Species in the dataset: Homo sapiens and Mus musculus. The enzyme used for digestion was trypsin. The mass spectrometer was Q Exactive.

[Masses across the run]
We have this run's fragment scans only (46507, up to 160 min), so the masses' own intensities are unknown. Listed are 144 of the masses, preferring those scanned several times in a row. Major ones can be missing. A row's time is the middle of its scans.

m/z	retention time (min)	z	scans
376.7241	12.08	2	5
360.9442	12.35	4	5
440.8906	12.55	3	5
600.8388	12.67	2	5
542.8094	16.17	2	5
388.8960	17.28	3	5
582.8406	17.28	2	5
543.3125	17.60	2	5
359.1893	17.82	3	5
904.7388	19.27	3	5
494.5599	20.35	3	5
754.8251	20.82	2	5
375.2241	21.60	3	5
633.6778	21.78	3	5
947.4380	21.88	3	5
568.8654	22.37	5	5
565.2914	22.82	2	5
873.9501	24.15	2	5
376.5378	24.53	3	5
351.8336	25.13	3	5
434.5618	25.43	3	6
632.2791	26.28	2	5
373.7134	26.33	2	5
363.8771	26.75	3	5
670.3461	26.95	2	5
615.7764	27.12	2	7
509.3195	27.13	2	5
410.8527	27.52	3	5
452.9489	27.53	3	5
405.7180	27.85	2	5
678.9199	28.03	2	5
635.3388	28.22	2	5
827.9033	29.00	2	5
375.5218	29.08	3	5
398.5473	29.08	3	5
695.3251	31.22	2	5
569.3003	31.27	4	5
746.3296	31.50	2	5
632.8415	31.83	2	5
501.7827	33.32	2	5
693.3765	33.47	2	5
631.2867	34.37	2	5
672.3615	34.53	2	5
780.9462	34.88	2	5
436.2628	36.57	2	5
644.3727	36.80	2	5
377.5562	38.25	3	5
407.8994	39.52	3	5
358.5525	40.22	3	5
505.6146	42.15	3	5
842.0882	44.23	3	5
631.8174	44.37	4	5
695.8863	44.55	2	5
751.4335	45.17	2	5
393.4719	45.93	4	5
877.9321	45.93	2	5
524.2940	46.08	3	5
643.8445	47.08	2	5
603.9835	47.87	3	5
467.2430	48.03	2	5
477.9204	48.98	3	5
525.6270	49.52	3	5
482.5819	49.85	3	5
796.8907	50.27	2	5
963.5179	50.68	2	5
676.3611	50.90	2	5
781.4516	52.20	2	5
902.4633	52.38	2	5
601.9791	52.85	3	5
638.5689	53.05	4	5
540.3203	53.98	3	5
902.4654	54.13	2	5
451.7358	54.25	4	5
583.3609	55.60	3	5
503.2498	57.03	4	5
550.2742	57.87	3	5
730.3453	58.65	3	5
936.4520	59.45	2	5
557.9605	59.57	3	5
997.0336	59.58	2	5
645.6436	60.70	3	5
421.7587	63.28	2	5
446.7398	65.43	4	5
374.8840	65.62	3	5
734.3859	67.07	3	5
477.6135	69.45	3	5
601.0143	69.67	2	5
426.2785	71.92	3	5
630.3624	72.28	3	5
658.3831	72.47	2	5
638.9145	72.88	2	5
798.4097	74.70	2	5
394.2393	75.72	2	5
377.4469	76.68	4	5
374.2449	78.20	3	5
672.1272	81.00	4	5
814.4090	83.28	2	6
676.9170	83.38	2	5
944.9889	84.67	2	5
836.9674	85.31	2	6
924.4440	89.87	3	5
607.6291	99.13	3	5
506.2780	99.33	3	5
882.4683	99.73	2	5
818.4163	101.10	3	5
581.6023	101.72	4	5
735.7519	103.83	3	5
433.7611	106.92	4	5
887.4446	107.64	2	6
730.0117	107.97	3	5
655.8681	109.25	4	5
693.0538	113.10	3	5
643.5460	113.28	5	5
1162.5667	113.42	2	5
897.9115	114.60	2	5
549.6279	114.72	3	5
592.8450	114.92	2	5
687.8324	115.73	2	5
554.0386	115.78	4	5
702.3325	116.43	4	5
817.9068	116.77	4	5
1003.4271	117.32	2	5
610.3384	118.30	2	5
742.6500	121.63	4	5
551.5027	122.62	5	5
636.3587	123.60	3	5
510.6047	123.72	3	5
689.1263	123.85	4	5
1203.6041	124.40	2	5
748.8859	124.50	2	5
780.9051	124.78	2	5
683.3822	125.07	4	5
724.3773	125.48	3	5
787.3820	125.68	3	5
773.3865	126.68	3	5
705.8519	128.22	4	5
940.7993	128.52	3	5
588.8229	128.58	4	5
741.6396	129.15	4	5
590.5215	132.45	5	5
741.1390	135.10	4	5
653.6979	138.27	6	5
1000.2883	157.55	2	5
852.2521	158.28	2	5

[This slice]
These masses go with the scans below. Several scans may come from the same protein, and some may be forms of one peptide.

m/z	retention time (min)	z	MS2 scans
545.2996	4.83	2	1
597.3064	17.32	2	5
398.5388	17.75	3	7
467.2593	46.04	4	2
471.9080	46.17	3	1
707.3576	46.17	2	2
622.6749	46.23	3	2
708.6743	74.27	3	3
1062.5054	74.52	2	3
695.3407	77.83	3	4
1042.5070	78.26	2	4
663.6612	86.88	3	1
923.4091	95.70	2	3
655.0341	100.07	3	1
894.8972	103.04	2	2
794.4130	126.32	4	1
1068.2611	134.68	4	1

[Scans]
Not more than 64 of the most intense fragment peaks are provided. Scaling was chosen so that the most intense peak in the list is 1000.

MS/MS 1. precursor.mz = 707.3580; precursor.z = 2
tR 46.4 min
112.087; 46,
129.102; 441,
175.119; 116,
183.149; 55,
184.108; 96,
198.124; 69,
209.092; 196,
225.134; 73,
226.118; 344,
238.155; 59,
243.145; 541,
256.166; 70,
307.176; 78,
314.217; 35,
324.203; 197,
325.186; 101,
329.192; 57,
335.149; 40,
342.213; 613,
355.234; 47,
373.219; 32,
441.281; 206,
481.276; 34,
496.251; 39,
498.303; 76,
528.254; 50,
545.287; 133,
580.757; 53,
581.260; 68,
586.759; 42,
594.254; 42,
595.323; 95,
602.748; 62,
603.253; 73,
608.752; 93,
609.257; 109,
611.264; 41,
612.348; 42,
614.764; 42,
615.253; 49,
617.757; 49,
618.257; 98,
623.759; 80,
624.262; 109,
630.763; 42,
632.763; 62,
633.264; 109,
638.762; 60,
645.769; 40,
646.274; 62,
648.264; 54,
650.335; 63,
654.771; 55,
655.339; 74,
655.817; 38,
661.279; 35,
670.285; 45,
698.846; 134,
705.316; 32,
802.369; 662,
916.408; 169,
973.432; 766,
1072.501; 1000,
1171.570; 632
Candidates, best first:
#1 NKVVGNPC[Carbamidomethyl]PIC[Carbamidomethyl]R (confidence 99%)
Source protein: Small ribosomal subunit protein mS40 (MRPS18B, Q9Y676)
Annotation:
1072.50  y9
973.43  y8
802.37  y6
1171.57  y10
342.21  b3
243.15  b2
226.12  b2-NH3
441.28  b4
324.20  b3-H2O
916.41  y7
698.85  p-NH3++
545.29  y4
175.12  y1
325.19  b3-NH3
595.32  b6-NH3
498.30  b5
225.13  b2-H2O
256.17  internal VVG
650.34  y11++
528.25  y4-NH3
112.09  R-NH3 immonium
612.35  b6
335.15  y2
314.22  a3
481.28  b5-NH3
705.32  y5

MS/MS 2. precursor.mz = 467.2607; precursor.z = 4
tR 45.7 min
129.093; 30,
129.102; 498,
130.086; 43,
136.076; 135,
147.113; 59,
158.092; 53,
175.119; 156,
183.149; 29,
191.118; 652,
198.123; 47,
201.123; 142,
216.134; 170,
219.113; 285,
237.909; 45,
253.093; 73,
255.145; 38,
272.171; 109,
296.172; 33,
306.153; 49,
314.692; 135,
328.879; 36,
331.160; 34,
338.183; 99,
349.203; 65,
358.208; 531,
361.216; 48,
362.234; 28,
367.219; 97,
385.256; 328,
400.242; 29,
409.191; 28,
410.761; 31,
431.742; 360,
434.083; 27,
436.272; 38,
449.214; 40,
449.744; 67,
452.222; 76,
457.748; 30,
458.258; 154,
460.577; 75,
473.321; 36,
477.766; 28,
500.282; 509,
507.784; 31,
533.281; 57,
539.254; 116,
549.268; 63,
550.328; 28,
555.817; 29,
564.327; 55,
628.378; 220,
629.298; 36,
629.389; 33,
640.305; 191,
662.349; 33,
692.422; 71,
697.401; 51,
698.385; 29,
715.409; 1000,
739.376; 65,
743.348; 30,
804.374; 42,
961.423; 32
Candidates, best first:
#1 DIKKGEKNTIVTSYNR (confidence 90%)
Source protein: Aconitate hydratase, mitochondrial (ACO2, Q99798)
Annotation:
640.31  y5
175.12  y1
201.12  a2
136.08  Y immonium
539.25  y4
452.22  y3
739.38  y6
564.33  b10++
158.09  y1-NH3
507.78  b9++
555.82  b10-NH3++
400.24  b7++

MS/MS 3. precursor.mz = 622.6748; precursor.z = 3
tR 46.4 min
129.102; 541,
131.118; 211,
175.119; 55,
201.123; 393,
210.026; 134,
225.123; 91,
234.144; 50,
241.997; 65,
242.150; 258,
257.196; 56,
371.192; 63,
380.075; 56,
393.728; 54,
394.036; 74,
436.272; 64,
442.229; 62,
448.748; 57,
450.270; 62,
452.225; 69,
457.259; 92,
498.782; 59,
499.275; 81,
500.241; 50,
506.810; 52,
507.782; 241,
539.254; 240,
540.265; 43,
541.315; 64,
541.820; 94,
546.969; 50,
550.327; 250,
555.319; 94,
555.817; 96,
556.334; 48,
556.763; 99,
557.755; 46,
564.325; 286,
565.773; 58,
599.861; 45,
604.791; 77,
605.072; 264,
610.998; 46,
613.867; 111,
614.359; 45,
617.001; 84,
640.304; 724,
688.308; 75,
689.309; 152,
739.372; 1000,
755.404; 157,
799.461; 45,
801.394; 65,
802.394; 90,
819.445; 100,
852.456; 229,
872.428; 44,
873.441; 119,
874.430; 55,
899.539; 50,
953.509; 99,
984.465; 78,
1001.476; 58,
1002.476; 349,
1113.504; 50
The same neutral mass as scan 2, in a different charge state. Recurring here: that scan's b9++, b10++, y1, y3, y4, y5 and y6.
Candidates, best first:
#1 DIKKGEKNTIVTSYNR (confidence 99%)
Source protein: Aconitate hydratase, mitochondrial (ACO2, Q99798)
Annotation:
739.37  y6
640.30  y5
201.12  a2
564.33  b10++
507.78  b9++
539.25  y4
852.46  y7
755.40  y13++
819.45  y14++
953.51  y8
555.82  b10-H2O++ iso1
555.32  b10-H2O++
457.26  b8++
617.00  p-NH3+++
452.23  y3
498.78  b9-H2O++
448.75  b8-NH3++
257.20  internal KK
175.12  y1
799.46  b7
Probably mixed in: LQEALGMHESK (2+), giving y2 234.14, b2 242.15, b3 371.19, b4 442.23, y6 688.31, y7 801.39, y8 872.43, y9 1001.48

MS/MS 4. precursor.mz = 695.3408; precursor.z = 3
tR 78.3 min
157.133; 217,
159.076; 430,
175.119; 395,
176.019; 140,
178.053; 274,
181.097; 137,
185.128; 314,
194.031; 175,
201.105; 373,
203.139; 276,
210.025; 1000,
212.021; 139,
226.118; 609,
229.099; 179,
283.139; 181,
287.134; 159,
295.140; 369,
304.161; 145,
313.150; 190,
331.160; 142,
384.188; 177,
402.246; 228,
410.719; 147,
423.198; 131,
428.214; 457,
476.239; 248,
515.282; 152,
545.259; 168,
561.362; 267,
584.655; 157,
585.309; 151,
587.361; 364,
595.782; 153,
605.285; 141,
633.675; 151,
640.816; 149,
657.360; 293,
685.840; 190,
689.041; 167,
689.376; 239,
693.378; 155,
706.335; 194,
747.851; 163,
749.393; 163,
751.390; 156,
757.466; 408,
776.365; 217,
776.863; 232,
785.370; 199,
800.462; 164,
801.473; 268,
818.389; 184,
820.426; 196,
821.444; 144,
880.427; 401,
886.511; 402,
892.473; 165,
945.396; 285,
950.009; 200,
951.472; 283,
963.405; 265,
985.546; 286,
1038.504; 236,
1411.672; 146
Candidates, best first:
#1 MPPRTPAEASSTGQTGPQSAL (confidence 90%)
Source protein: Small ribosomal subunit protein mS40 (MRPS18B, Q9Y676)
Annotation:
880.43  b8
201.11  a2
295.14  internal PQS-H2O
951.47  b9
203.14  y2
476.24  b9++
1038.50  b10
776.86  b16-NH3++
776.37  b16-H2O++
785.37  b16++
706.34  b14++
313.15  internal PQS
283.14  internal GPQ
229.10  b2
384.19  internal QTGP
747.85  b15-H2O++
287.13  internal TGQ
751.39  b7
515.28  y5
1411.67  b14
605.29  b12-NH3++
Probably mixed in: IAEQQKAQAEVEGLGKGVAR (3+), giving y1 175.12, b2 185.13, y4 402.25, y6 587.36, y8 757.47, y9 886.51

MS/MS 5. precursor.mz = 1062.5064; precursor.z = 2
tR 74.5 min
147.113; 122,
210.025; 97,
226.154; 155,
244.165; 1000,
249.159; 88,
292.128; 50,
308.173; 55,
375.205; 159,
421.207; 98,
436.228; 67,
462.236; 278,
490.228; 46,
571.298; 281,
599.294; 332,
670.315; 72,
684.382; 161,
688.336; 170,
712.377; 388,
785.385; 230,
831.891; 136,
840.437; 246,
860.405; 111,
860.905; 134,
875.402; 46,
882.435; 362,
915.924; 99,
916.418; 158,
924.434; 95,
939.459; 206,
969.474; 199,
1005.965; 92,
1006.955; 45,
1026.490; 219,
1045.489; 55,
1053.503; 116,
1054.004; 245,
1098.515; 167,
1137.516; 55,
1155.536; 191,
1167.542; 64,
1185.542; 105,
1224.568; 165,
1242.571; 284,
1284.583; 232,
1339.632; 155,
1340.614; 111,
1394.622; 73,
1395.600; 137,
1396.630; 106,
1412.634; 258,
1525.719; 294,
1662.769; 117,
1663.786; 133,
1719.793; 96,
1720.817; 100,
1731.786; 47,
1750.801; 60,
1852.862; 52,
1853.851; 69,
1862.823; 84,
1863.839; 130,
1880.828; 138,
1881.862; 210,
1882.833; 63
Candidates, best first:
#1 LYQGHLQEESGPPPESMPK (confidence 99%)
Source protein: Small ribosomal subunit protein mS40 (MRPS18B, Q9Y676)
Annotation:
244.17  y2
712.38  b6
882.44  y8
599.29  b5
1525.72  y14
1242.57  b11
571.30  a5
462.24  b4
1412.63  y13
840.44  b7
1054.00  p-NH3++
1284.58  y12
785.39  y7
1026.49  y10
939.46  y9
969.47  b8
1155.54  y11
688.34  y6
1098.52  b9
1224.57  b11-H2O
684.38  a6
375.21  y3
916.42  y17-NH3++ iso1
1339.63  b12
226.15  y2-H2O
1880.83  b17
1395.60  y13-NH3
831.89  b15++
860.91  y16++ iso1
1663.79  b15 iso1
1863.84  b17-NH3
147.11  y1
1662.77  b15
1053.50  p-H2O++
860.41  y16++
1185.54  b10
915.92  y17-NH3++
421.21  internal PPPE
1719.79  y16
924.43  y17++
1005.97  y18++
249.16  a2
1862.82  b17-H2O
1394.62  y13-H2O
670.32  b12++
1853.85  a17 iso1
436.23  internal QGHL
1167.54  b10-H2O
308.17  internal GHL
1137.52  y11-H2O
1852.86  a17
292.13  internal YQ
1731.79  b16-H2O
875.40  b16++

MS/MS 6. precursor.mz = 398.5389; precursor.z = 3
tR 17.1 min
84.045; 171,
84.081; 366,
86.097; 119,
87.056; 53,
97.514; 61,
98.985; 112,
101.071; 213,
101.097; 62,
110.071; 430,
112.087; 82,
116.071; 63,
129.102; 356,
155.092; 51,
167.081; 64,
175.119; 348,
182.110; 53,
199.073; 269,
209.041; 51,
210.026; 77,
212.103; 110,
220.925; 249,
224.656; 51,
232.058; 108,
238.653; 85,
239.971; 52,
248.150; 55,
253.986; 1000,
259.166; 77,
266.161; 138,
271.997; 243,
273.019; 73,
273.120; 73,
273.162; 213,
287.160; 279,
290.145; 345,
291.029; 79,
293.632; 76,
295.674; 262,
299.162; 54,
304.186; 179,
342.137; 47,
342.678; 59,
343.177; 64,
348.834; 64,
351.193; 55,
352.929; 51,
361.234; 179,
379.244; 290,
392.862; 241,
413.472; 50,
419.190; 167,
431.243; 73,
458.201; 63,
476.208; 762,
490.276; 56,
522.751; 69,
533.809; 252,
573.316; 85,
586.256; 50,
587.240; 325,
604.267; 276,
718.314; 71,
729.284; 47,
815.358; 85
Candidates, best first:
#1 HKLPNQGEDR (confidence 99%)
Source protein: Mitochondrial genome maintenance exonuclease 1 (MGME1, Q9BQP7)
Annotation:
476.21  y4
110.07  H immonium
84.08  K-NH3 immonium
175.12  y1
290.15  y2
587.24  y5-NH3
379.24  b3
287.16  b5-NH3++
604.27  y5
295.67  b5++
392.86  p-NH3+++
101.07  Q immonium
361.23  b3-H2O
84.05  E-H2O immonium
419.19  y3
266.16  b2
86.10  L/I immonium
212.10  internal PN
573.32  b5-NH3
815.36  y7
238.65  b4++
112.09  R-NH3 immonium
293.63  y5-H2O++
273.12  y2-NH3
718.31  y6
458.20  y4-H2O
351.19  b6-NH3++
248.15  b2-H2O
87.06  N immonium
586.26  y5-H2O

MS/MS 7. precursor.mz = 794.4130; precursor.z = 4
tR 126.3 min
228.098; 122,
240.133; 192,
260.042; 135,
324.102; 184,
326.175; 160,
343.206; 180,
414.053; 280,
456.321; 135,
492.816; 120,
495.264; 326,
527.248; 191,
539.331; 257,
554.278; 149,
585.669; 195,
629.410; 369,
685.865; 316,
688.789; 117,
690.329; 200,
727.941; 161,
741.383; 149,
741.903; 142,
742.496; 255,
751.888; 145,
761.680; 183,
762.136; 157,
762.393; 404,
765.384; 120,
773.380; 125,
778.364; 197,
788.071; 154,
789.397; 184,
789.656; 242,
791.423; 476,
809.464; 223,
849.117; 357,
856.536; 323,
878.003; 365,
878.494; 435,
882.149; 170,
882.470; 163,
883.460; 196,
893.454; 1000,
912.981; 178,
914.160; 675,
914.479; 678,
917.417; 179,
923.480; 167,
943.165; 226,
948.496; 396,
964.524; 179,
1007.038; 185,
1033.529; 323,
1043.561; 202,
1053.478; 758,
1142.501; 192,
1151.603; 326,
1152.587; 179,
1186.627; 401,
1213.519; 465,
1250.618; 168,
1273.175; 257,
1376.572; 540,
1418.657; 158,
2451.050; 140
Candidates, best first:
#1 VAMSHFEPNEYIHYDLLEKNINIVRK at M+2 (confidence 90%)
Source protein: Aconitate hydratase, mitochondrial (ACO2, Q99798)
Annotation:
629.41  y5
878.00  y14++
856.54  y7
742.50  y6
789.66  p-NH3++++
809.46  y13++
778.36  b13++
585.67  y14+++
1142.50  b10
789.40  p-H2O++++
727.94  y12++
1418.66  b12
492.82  y8++

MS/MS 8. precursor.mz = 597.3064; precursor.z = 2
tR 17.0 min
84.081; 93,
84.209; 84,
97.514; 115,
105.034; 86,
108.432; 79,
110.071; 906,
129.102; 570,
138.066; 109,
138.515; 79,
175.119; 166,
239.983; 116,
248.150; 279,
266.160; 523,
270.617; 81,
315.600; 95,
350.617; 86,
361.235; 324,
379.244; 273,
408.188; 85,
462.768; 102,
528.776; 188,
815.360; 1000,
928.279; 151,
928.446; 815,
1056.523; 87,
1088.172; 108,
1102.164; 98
Same neutral mass as scan 6, at another charge and at about the same time. Shared peaks include scan 6's b2, b3, y1 and y7.
Candidates, best first:
#1 HKLPNQGEDR (confidence 90%)
Source protein: Mitochondrial genome maintenance exonuclease 1 (MGME1, Q9BQP7)
Annotation:
815.36  y7
110.07  H immonium
928.45  y8
266.16  b2
361.24  b3-H2O
248.15  b2-H2O
379.24  b3
528.78  y9++
175.12  y1
84.08  K-NH3 immonium
408.19  y7++

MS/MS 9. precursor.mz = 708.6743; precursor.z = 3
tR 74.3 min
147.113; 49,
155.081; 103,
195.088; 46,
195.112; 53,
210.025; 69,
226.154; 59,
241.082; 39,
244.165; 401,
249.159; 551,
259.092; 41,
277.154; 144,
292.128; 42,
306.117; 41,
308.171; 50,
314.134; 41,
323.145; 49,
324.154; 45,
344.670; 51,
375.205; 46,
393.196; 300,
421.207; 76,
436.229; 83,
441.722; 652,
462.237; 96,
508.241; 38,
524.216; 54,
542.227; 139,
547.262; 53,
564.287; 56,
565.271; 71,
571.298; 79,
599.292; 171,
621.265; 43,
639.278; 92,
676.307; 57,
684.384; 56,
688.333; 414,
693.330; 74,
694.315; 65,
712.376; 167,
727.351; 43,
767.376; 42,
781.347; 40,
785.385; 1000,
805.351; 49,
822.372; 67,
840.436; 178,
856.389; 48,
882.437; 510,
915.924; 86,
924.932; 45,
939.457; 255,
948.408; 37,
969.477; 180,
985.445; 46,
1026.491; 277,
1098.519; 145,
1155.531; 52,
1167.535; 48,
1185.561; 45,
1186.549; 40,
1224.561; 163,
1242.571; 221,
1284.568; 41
Same neutral mass as scan 5, at another charge and at about the same time. The peaks in common include scan 5's y3, y6, y7, y8, y9, y10, y11 and y12.
Candidates, best first:
#1 LYQGHLQEESGPPPESMPK (confidence 99%)
Source protein: Small ribosomal subunit protein mS40 (MRPS18B, Q9Y676)
Annotation:
785.39  y7
441.72  y8++
249.16  a2
882.44  y8
688.33  y6
244.17  y2
393.20  y7++
1026.49  y10
939.46  y9
1242.57  b11
969.48  b8
840.44  b7
599.29  b5
712.38  b6
1224.56  b11-H2O
1098.52  b9
277.15  b2
542.23  internal PPESM
155.08  internal GP
462.24  b4
639.28  internal PPPESM
915.92  y17-NH3++
436.23  internal QGHL
571.30  a5
421.21  internal PPPE
226.15  y2-H2O
684.38  a6
195.11  internal PP
1155.53  y11
344.67  y6++
308.17  internal GHL
323.15  internal QGH
147.11  y1
1167.54  b10-H2O
375.21  y3
195.09  internal GH
324.15  internal PPE
1185.56  b10
292.13  internal YQ
767.38  b14++
1284.57  y12
259.09  internal EE
314.13  internal PES
241.08  internal EE-H2O
508.24  internal PPPES

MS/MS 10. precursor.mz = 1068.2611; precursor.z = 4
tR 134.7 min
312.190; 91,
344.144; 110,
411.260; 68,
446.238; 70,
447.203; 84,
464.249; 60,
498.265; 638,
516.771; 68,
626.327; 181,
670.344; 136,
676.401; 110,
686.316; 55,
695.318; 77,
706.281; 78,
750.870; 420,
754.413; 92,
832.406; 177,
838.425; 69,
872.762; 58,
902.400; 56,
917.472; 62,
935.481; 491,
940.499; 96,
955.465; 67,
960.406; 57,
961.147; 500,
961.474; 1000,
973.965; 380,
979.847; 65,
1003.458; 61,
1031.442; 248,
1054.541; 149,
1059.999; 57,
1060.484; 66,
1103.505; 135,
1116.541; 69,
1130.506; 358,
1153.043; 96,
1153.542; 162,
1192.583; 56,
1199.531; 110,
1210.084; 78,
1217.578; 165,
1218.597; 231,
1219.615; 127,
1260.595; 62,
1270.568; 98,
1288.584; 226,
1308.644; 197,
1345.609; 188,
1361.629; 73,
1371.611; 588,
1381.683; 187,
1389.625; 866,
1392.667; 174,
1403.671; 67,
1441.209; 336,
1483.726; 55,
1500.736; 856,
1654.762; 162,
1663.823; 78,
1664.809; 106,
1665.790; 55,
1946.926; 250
Candidates, best first:
#1 DLDFSTSHGAVSATPPAPTLVSGDPWYPWYNWKQPPER (confidence 99%)
Source protein: Small ribosomal subunit protein mS40 (MRPS18B, Q9Y676)
Annotation:
961.47  y24+++ iso1
1389.63  b14
1500.74  y11
498.27  y4
1371.61  b14-H2O
961.15  y24+++
750.87  y11++
973.97  y14++
1130.51  b11
1441.21  y24++
1946.93  y14
1031.44  b10
1288.58  b13
1308.64  y21++
626.33  y5
832.41  y12++
1392.67  y23++
1654.76  b17
1153.54  b24-H2O++
1054.54  y8
1103.51  y17++
344.14  b3
1199.53  b12-H2O
1270.57  b13-H2O
940.50  y7
1153.04  y18++
754.41  y6
312.19  internal PTL
447.20  internal PWY
1663.82  y12
695.32  b14++
1361.63  a14
411.26  internal PTLV
1403.67  y10
1260.60  y34+++
464.25  internal PPAPT
872.76  y21+++
960.41  b9
1060.00  y16++
1483.73  y11-NH3
686.32  b14-H2O++
1665.79  b31++

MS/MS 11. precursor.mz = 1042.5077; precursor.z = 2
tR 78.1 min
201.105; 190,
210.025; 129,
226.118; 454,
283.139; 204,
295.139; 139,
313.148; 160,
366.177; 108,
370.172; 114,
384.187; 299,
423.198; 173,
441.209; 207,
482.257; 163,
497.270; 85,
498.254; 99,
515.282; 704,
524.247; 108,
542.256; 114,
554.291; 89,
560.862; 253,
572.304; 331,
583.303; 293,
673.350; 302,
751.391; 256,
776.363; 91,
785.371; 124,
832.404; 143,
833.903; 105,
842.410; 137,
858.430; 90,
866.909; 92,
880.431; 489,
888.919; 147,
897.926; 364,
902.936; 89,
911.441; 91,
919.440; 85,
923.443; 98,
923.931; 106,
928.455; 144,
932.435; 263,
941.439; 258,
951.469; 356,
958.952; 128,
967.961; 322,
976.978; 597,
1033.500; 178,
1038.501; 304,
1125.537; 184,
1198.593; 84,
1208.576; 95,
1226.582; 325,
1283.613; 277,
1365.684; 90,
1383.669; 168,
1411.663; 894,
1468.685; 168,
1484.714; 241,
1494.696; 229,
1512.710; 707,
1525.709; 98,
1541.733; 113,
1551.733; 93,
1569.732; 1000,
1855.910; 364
Same neutral mass as scan 4, in a different charge state and at about the same time. Shared peaks include that scan's b7, b8, b9, b10, b14, b16++ and y5.
Candidates, best first:
#1 MPPRTPAEASSTGQTGPQSAL (confidence 99%)
Source protein: Small ribosomal subunit protein mS40 (MRPS18B, Q9Y676)
Annotation:
1569.73  b16
1411.66  b14
1512.71  b15
515.28  y5
880.43  b8
226.12  internal PQ
897.93  b18++
1855.91  y19
951.47  b9
572.30  y6
1226.58  b12
967.96  b20-H2O++
1038.50  b10
673.35  y7
384.19  internal QTGP
583.30  b5
1283.61  b13
932.44  b19-H2O++
941.44  b19++
751.39  b7
1484.71  a15
1494.70  b15-H2O
283.14  internal GPQ
201.11  a2
1125.54  b11
1033.50  p-H2O++
1383.67  a14
482.26  b4
313.15  internal PQS
888.92  b18-H2O++
928.46  y19++
295.14  internal PQS-H2O
785.37  b16++
370.17  internal GPQS
1541.73  a16
833.90  b17++
498.25  y5-NH3
1208.58  b12-H2O
1551.73  b16-H2O
776.36  b16-H2O++
858.43  y9
554.29  y6-H2O
497.27  y5-H2O
1198.59  a12

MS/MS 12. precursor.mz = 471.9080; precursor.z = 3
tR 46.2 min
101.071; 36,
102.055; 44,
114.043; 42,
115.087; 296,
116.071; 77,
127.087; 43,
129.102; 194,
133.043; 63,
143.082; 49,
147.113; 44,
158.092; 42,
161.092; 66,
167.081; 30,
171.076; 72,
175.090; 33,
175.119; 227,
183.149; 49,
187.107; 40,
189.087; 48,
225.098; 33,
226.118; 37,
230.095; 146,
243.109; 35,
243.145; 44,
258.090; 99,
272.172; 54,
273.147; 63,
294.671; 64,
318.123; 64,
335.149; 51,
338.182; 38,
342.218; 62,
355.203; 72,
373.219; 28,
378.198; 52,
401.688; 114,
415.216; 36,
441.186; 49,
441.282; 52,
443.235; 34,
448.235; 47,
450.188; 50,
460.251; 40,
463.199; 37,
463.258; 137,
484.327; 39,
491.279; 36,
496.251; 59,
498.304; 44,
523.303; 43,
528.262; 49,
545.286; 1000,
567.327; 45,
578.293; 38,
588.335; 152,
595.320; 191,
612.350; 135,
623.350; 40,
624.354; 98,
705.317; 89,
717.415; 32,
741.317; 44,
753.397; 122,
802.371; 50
The same neutral mass as scan 1, in a different charge state and at about the same time. Recurring here: scan 1's b4, b5, b6, y1, y2, y4, y5 and y6.
Candidates, best first:
#1 NKVVGNPC[Carbamidomethyl]PIC[Carbamidomethyl]R (confidence 98%)
Source protein: Small ribosomal subunit protein mS40 (MRPS18B, Q9Y676)
Annotation:
545.29  y4
175.12  y1
595.32  b6-NH3
230.10  internal PC[Carbamidomethyl]-CO
612.35  b6
401.69  y6++
258.09  internal PC[Carbamidomethyl]
705.32  y5
355.20  b7++
318.12  y2-NH3
273.15  y4++
133.04  C(cam) immonium
342.22  b3
441.28  b4
335.15  y2
802.37  y6
528.26  y4-NH3
448.24  y3
243.15  b2
498.30  b5
158.09  y1-NH3
226.12  b2-NH3

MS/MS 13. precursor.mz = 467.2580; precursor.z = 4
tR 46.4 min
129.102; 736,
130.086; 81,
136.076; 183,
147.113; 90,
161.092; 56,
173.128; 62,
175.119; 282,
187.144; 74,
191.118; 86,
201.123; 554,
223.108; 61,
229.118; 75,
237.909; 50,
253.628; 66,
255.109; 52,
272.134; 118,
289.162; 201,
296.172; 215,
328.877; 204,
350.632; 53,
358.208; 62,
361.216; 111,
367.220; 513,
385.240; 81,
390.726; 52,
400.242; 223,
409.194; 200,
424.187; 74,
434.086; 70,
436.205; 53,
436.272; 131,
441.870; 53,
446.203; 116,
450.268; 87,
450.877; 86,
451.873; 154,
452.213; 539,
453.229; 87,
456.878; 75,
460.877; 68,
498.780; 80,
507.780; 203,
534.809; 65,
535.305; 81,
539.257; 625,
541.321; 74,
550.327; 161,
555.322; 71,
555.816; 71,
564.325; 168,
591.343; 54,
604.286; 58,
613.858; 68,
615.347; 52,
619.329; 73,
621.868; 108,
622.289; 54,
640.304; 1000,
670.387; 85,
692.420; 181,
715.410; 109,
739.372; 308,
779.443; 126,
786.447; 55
Same neutral mass as scan 3, at another charge and at about the same time. Recurring here: scan 3's b9++, b10++, y1, y4, y5 and y6.
Candidates, best first:
#1 DIKKGEKNTIVTSYNR (confidence 99%)
Source protein: Aconitate hydratase, mitochondrial (ACO2, Q99798)
Annotation:
640.30  y5
539.26  y4
201.12  a2
739.37  y6
175.12  y1
507.78  b9++
289.16  y2
136.08  Y immonium
564.33  b10++
272.13  y2-NH3
498.78  b9-H2O++
229.12  b2
555.32  b10-H2O++
555.82  b10-NH3++
613.86  b11++
622.29  y5-H2O

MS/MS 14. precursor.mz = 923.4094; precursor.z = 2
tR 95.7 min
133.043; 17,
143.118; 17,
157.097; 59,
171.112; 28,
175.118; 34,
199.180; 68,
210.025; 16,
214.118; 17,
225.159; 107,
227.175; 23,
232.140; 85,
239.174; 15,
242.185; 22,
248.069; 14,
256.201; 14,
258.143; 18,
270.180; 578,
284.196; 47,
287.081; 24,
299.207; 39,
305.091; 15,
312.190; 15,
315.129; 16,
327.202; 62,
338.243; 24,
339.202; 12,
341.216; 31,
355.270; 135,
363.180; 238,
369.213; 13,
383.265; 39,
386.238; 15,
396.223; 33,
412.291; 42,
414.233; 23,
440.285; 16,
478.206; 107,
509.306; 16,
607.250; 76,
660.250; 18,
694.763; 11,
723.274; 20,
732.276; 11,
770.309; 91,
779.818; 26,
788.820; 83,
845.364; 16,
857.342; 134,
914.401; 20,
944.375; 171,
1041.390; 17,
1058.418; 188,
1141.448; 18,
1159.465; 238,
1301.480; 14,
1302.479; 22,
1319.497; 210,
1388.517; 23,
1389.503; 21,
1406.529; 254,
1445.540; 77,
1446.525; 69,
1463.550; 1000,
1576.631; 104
Candidates, best first:
#1 VGLIGSC[Carbamidomethyl]TNSSYEDMGR (confidence 99%)
Source protein: Aconitate hydratase, mitochondrial (ACO2, Q99798)
Annotation:
1463.55  y13
270.18  b3
1406.53  y12
1159.47  y10
363.18  y3
1319.50  y11
1058.42  y9
944.38  y8
355.27  a4
857.34  y7
478.21  y4
1576.63  y14
770.31  y6
232.14  y2
788.82  y14++
1445.54  y13-H2O
607.25  y5
1446.53  y13-NH3
199.18  internal LI-CO
157.10  b2
284.20  internal GLI
412.29  a5
383.27  b4
175.12  y1
341.22  internal GLIG
171.11  internal GL
779.82  y14-H2O++
287.08  internal GSC[Carbamidomethyl]-H2O
227.18  internal LI
1388.52  y12-H2O
242.19  a3
1302.48  y11-NH3
1389.50  y12-NH3
723.27  y13-H2O++
914.40  p-H2O++
258.14  internal IGS
660.25  y11++
1141.45  y10-H2O
1041.39  y9-NH3
133.04  C(cam) immonium
143.12  internal GL-CO
509.31  b6-H2O
845.36  y15++
440.29  b5
305.09  internal GSC[Carbamidomethyl]
248.07  internal SC[Carbamidomethyl]
1301.48  y11-H2O
732.28  y13++
694.76  y12-H2O++

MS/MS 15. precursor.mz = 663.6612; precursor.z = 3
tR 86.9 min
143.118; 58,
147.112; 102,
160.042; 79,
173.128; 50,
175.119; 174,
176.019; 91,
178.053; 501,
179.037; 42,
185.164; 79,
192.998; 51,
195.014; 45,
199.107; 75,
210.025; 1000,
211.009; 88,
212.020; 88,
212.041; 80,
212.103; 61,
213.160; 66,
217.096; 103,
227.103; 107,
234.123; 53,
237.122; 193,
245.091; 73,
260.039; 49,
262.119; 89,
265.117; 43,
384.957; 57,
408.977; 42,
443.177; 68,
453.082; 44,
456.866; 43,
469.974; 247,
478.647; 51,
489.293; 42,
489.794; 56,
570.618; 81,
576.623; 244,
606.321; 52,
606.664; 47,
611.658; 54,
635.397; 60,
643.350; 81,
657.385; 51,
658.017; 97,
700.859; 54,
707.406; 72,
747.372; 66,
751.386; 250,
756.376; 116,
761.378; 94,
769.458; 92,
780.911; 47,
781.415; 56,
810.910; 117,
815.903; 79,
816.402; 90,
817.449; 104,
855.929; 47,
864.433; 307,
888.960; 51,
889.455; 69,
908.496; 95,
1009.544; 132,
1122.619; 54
Candidates, best first:
#1 FNPETDYLTGTDGKKFR (confidence 99%)
Source protein: Aconitate hydratase, mitochondrial (ACO2, Q99798)
Annotation:
864.43  y15++
751.39  y13++
576.62  y15+++
175.12  y1
1009.54  y9
908.50  y8
816.40  y14++ iso1
262.12  b2
643.35  y11++
815.90  y14++
245.09  b2-NH3
443.18  internal PETD
635.40  y5
700.86  y12++
1122.62  y10
234.12  a2
855.93  y15-NH3++

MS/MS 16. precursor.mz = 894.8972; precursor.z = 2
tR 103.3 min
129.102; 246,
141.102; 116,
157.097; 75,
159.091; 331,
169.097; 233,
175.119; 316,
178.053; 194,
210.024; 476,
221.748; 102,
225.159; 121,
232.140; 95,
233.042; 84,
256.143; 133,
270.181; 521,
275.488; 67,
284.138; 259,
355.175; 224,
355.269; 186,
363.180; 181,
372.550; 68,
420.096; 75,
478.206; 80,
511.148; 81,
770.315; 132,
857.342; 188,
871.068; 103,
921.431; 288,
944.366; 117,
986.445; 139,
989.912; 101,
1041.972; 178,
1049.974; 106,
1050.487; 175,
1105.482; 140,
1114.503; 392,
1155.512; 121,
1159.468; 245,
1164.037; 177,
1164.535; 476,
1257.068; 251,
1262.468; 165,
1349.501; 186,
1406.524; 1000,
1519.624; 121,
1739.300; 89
Against scan 14, this peptide measures about 57.02 Da lighter. Shared peaks include that scan's y1, y2, y3, y4, y6, y7, y8 and y10. Shifted by that mass: scan 14's y11 to 1262.47, y12 to 1349.50, y13 to 1406.52, y14 to 1519.62.
Candidates, best first:
#1 VGLIGSCTNSSYEDMGR (confidence 99%)
Source protein: Aconitate hydratase, mitochondrial (ACO2, Q99798)
Annotation:
1406.52  y13
270.18  b3
1164.54  b12-H2O
175.12  y1
129.10  a2
1159.47  y10
857.34  y7
1349.50  y12
363.18  y3
1262.47  y11
770.32  y6
1519.62  y14
944.37  y8
232.14  y2
478.21  y4
157.10  b2

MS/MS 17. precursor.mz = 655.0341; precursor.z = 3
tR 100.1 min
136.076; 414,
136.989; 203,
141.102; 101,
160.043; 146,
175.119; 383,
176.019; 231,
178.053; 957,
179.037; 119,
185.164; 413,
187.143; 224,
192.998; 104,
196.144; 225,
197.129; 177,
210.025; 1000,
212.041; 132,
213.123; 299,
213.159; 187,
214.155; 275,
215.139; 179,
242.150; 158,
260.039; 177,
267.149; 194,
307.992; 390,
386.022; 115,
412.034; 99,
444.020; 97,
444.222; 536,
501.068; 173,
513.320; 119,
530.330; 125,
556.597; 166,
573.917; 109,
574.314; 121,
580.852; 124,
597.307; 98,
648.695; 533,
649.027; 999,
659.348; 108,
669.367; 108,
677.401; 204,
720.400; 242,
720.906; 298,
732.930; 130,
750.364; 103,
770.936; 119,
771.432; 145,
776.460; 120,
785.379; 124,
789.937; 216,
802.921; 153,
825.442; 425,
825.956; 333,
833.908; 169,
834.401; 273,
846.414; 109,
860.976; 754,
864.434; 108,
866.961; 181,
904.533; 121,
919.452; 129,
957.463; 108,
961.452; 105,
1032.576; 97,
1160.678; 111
Candidates, best first:
#1 VLQQTMTKQQVFLLER at M+1 (confidence 99%)
Source protein: Mitochondrial genome maintenance exonuclease 1 (MGME1, Q9BQP7)
Annotation:
649.03  p-NH3+++
648.70  p-H2O+++
185.16  a2
175.12  y1
677.40  y5
213.16  b2
866.96  y14-NH3++
802.92  y13-NH3++
530.33  y4
785.38  b7-NH3
580.85  y9++
904.53  y7
776.46  y6
1160.68  y9
1032.58  y8

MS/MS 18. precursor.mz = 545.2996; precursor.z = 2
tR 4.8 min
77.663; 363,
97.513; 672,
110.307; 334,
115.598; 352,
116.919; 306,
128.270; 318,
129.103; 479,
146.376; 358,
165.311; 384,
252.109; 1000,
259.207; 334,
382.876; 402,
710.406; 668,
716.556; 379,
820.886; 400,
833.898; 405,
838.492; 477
Candidates, best first:
#1 NHKGGVPPQR (confidence 60%)
#2 none of these (confidence 40%)
Source protein: Small ribosomal subunit protein mS40 (MRPS18B, Q9Y676), if the peptide is right
Annotation:
252.11  b2
710.41  y7
838.49  y8

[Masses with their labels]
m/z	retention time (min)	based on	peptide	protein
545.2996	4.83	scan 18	NHKGGVPPQR (uncertain)	MRPS18B, if the peptide is right
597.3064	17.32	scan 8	HKLPNQGEDR	MGME1
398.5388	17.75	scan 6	HKLPNQGEDR	MGME1
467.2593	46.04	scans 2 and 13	DIKKGEKNTIVTSYNR	ACO2
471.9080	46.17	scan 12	NKVVGNPC[Carbamidomethyl]PIC[Carbamidomethyl]R	MRPS18B
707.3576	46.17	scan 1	NKVVGNPC[Carbamidomethyl]PIC[Carbamidomethyl]R	MRPS18B
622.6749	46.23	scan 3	DIKKGEKNTIVTSYNR	ACO2
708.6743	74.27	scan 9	LYQGHLQEESGPPPESMPK	MRPS18B
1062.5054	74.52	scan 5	LYQGHLQEESGPPPESMPK	MRPS18B
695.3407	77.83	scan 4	MPPRTPAEASSTGQTGPQSAL	MRPS18B
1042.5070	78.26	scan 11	MPPRTPAEASSTGQTGPQSAL	MRPS18B
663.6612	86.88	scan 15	FNPETDYLTGTDGKKFR	ACO2
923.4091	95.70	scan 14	VGLIGSC[Carbamidomethyl]TNSSYEDMGR	ACO2
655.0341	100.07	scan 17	VLQQTMTKQQVFLLER at M+1	MGME1
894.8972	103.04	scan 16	VGLIGSCTNSSYEDMGR	ACO2
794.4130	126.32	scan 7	VAMSHFEPNEYIHYDLLEKNINIVRK at M+2	ACO2
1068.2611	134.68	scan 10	DLDFSTSHGAVSATPPAPTLVSGDPWYPWYNWKQPPER	MRPS18B

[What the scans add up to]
- Scans 1, 4, 5, 9, 10, 11 and 12: 4 peptides of Small ribosomal subunit protein mS40 (MRPS18B, Q9Y676). These scans cover residues 98-109, 174-211 and 219-258 of its 258 residues. Scan 18 may belong here too.
- Scans 2, 3, 7, 13, 14, 15 and 16: 4 peptides of Aconitate hydratase, mitochondrial (ACO2, Q99798). These scans cover residues 32-57, 379-395, 459-474 and 507-523 of its 780 residues.
- Scans 6, 8 and 17: 2 peptides of Mitochondrial genome maintenance exonuclease 1 (MGME1, Q9BQP7). These scans cover residues 85-94 and 136-151 of its 344 residues.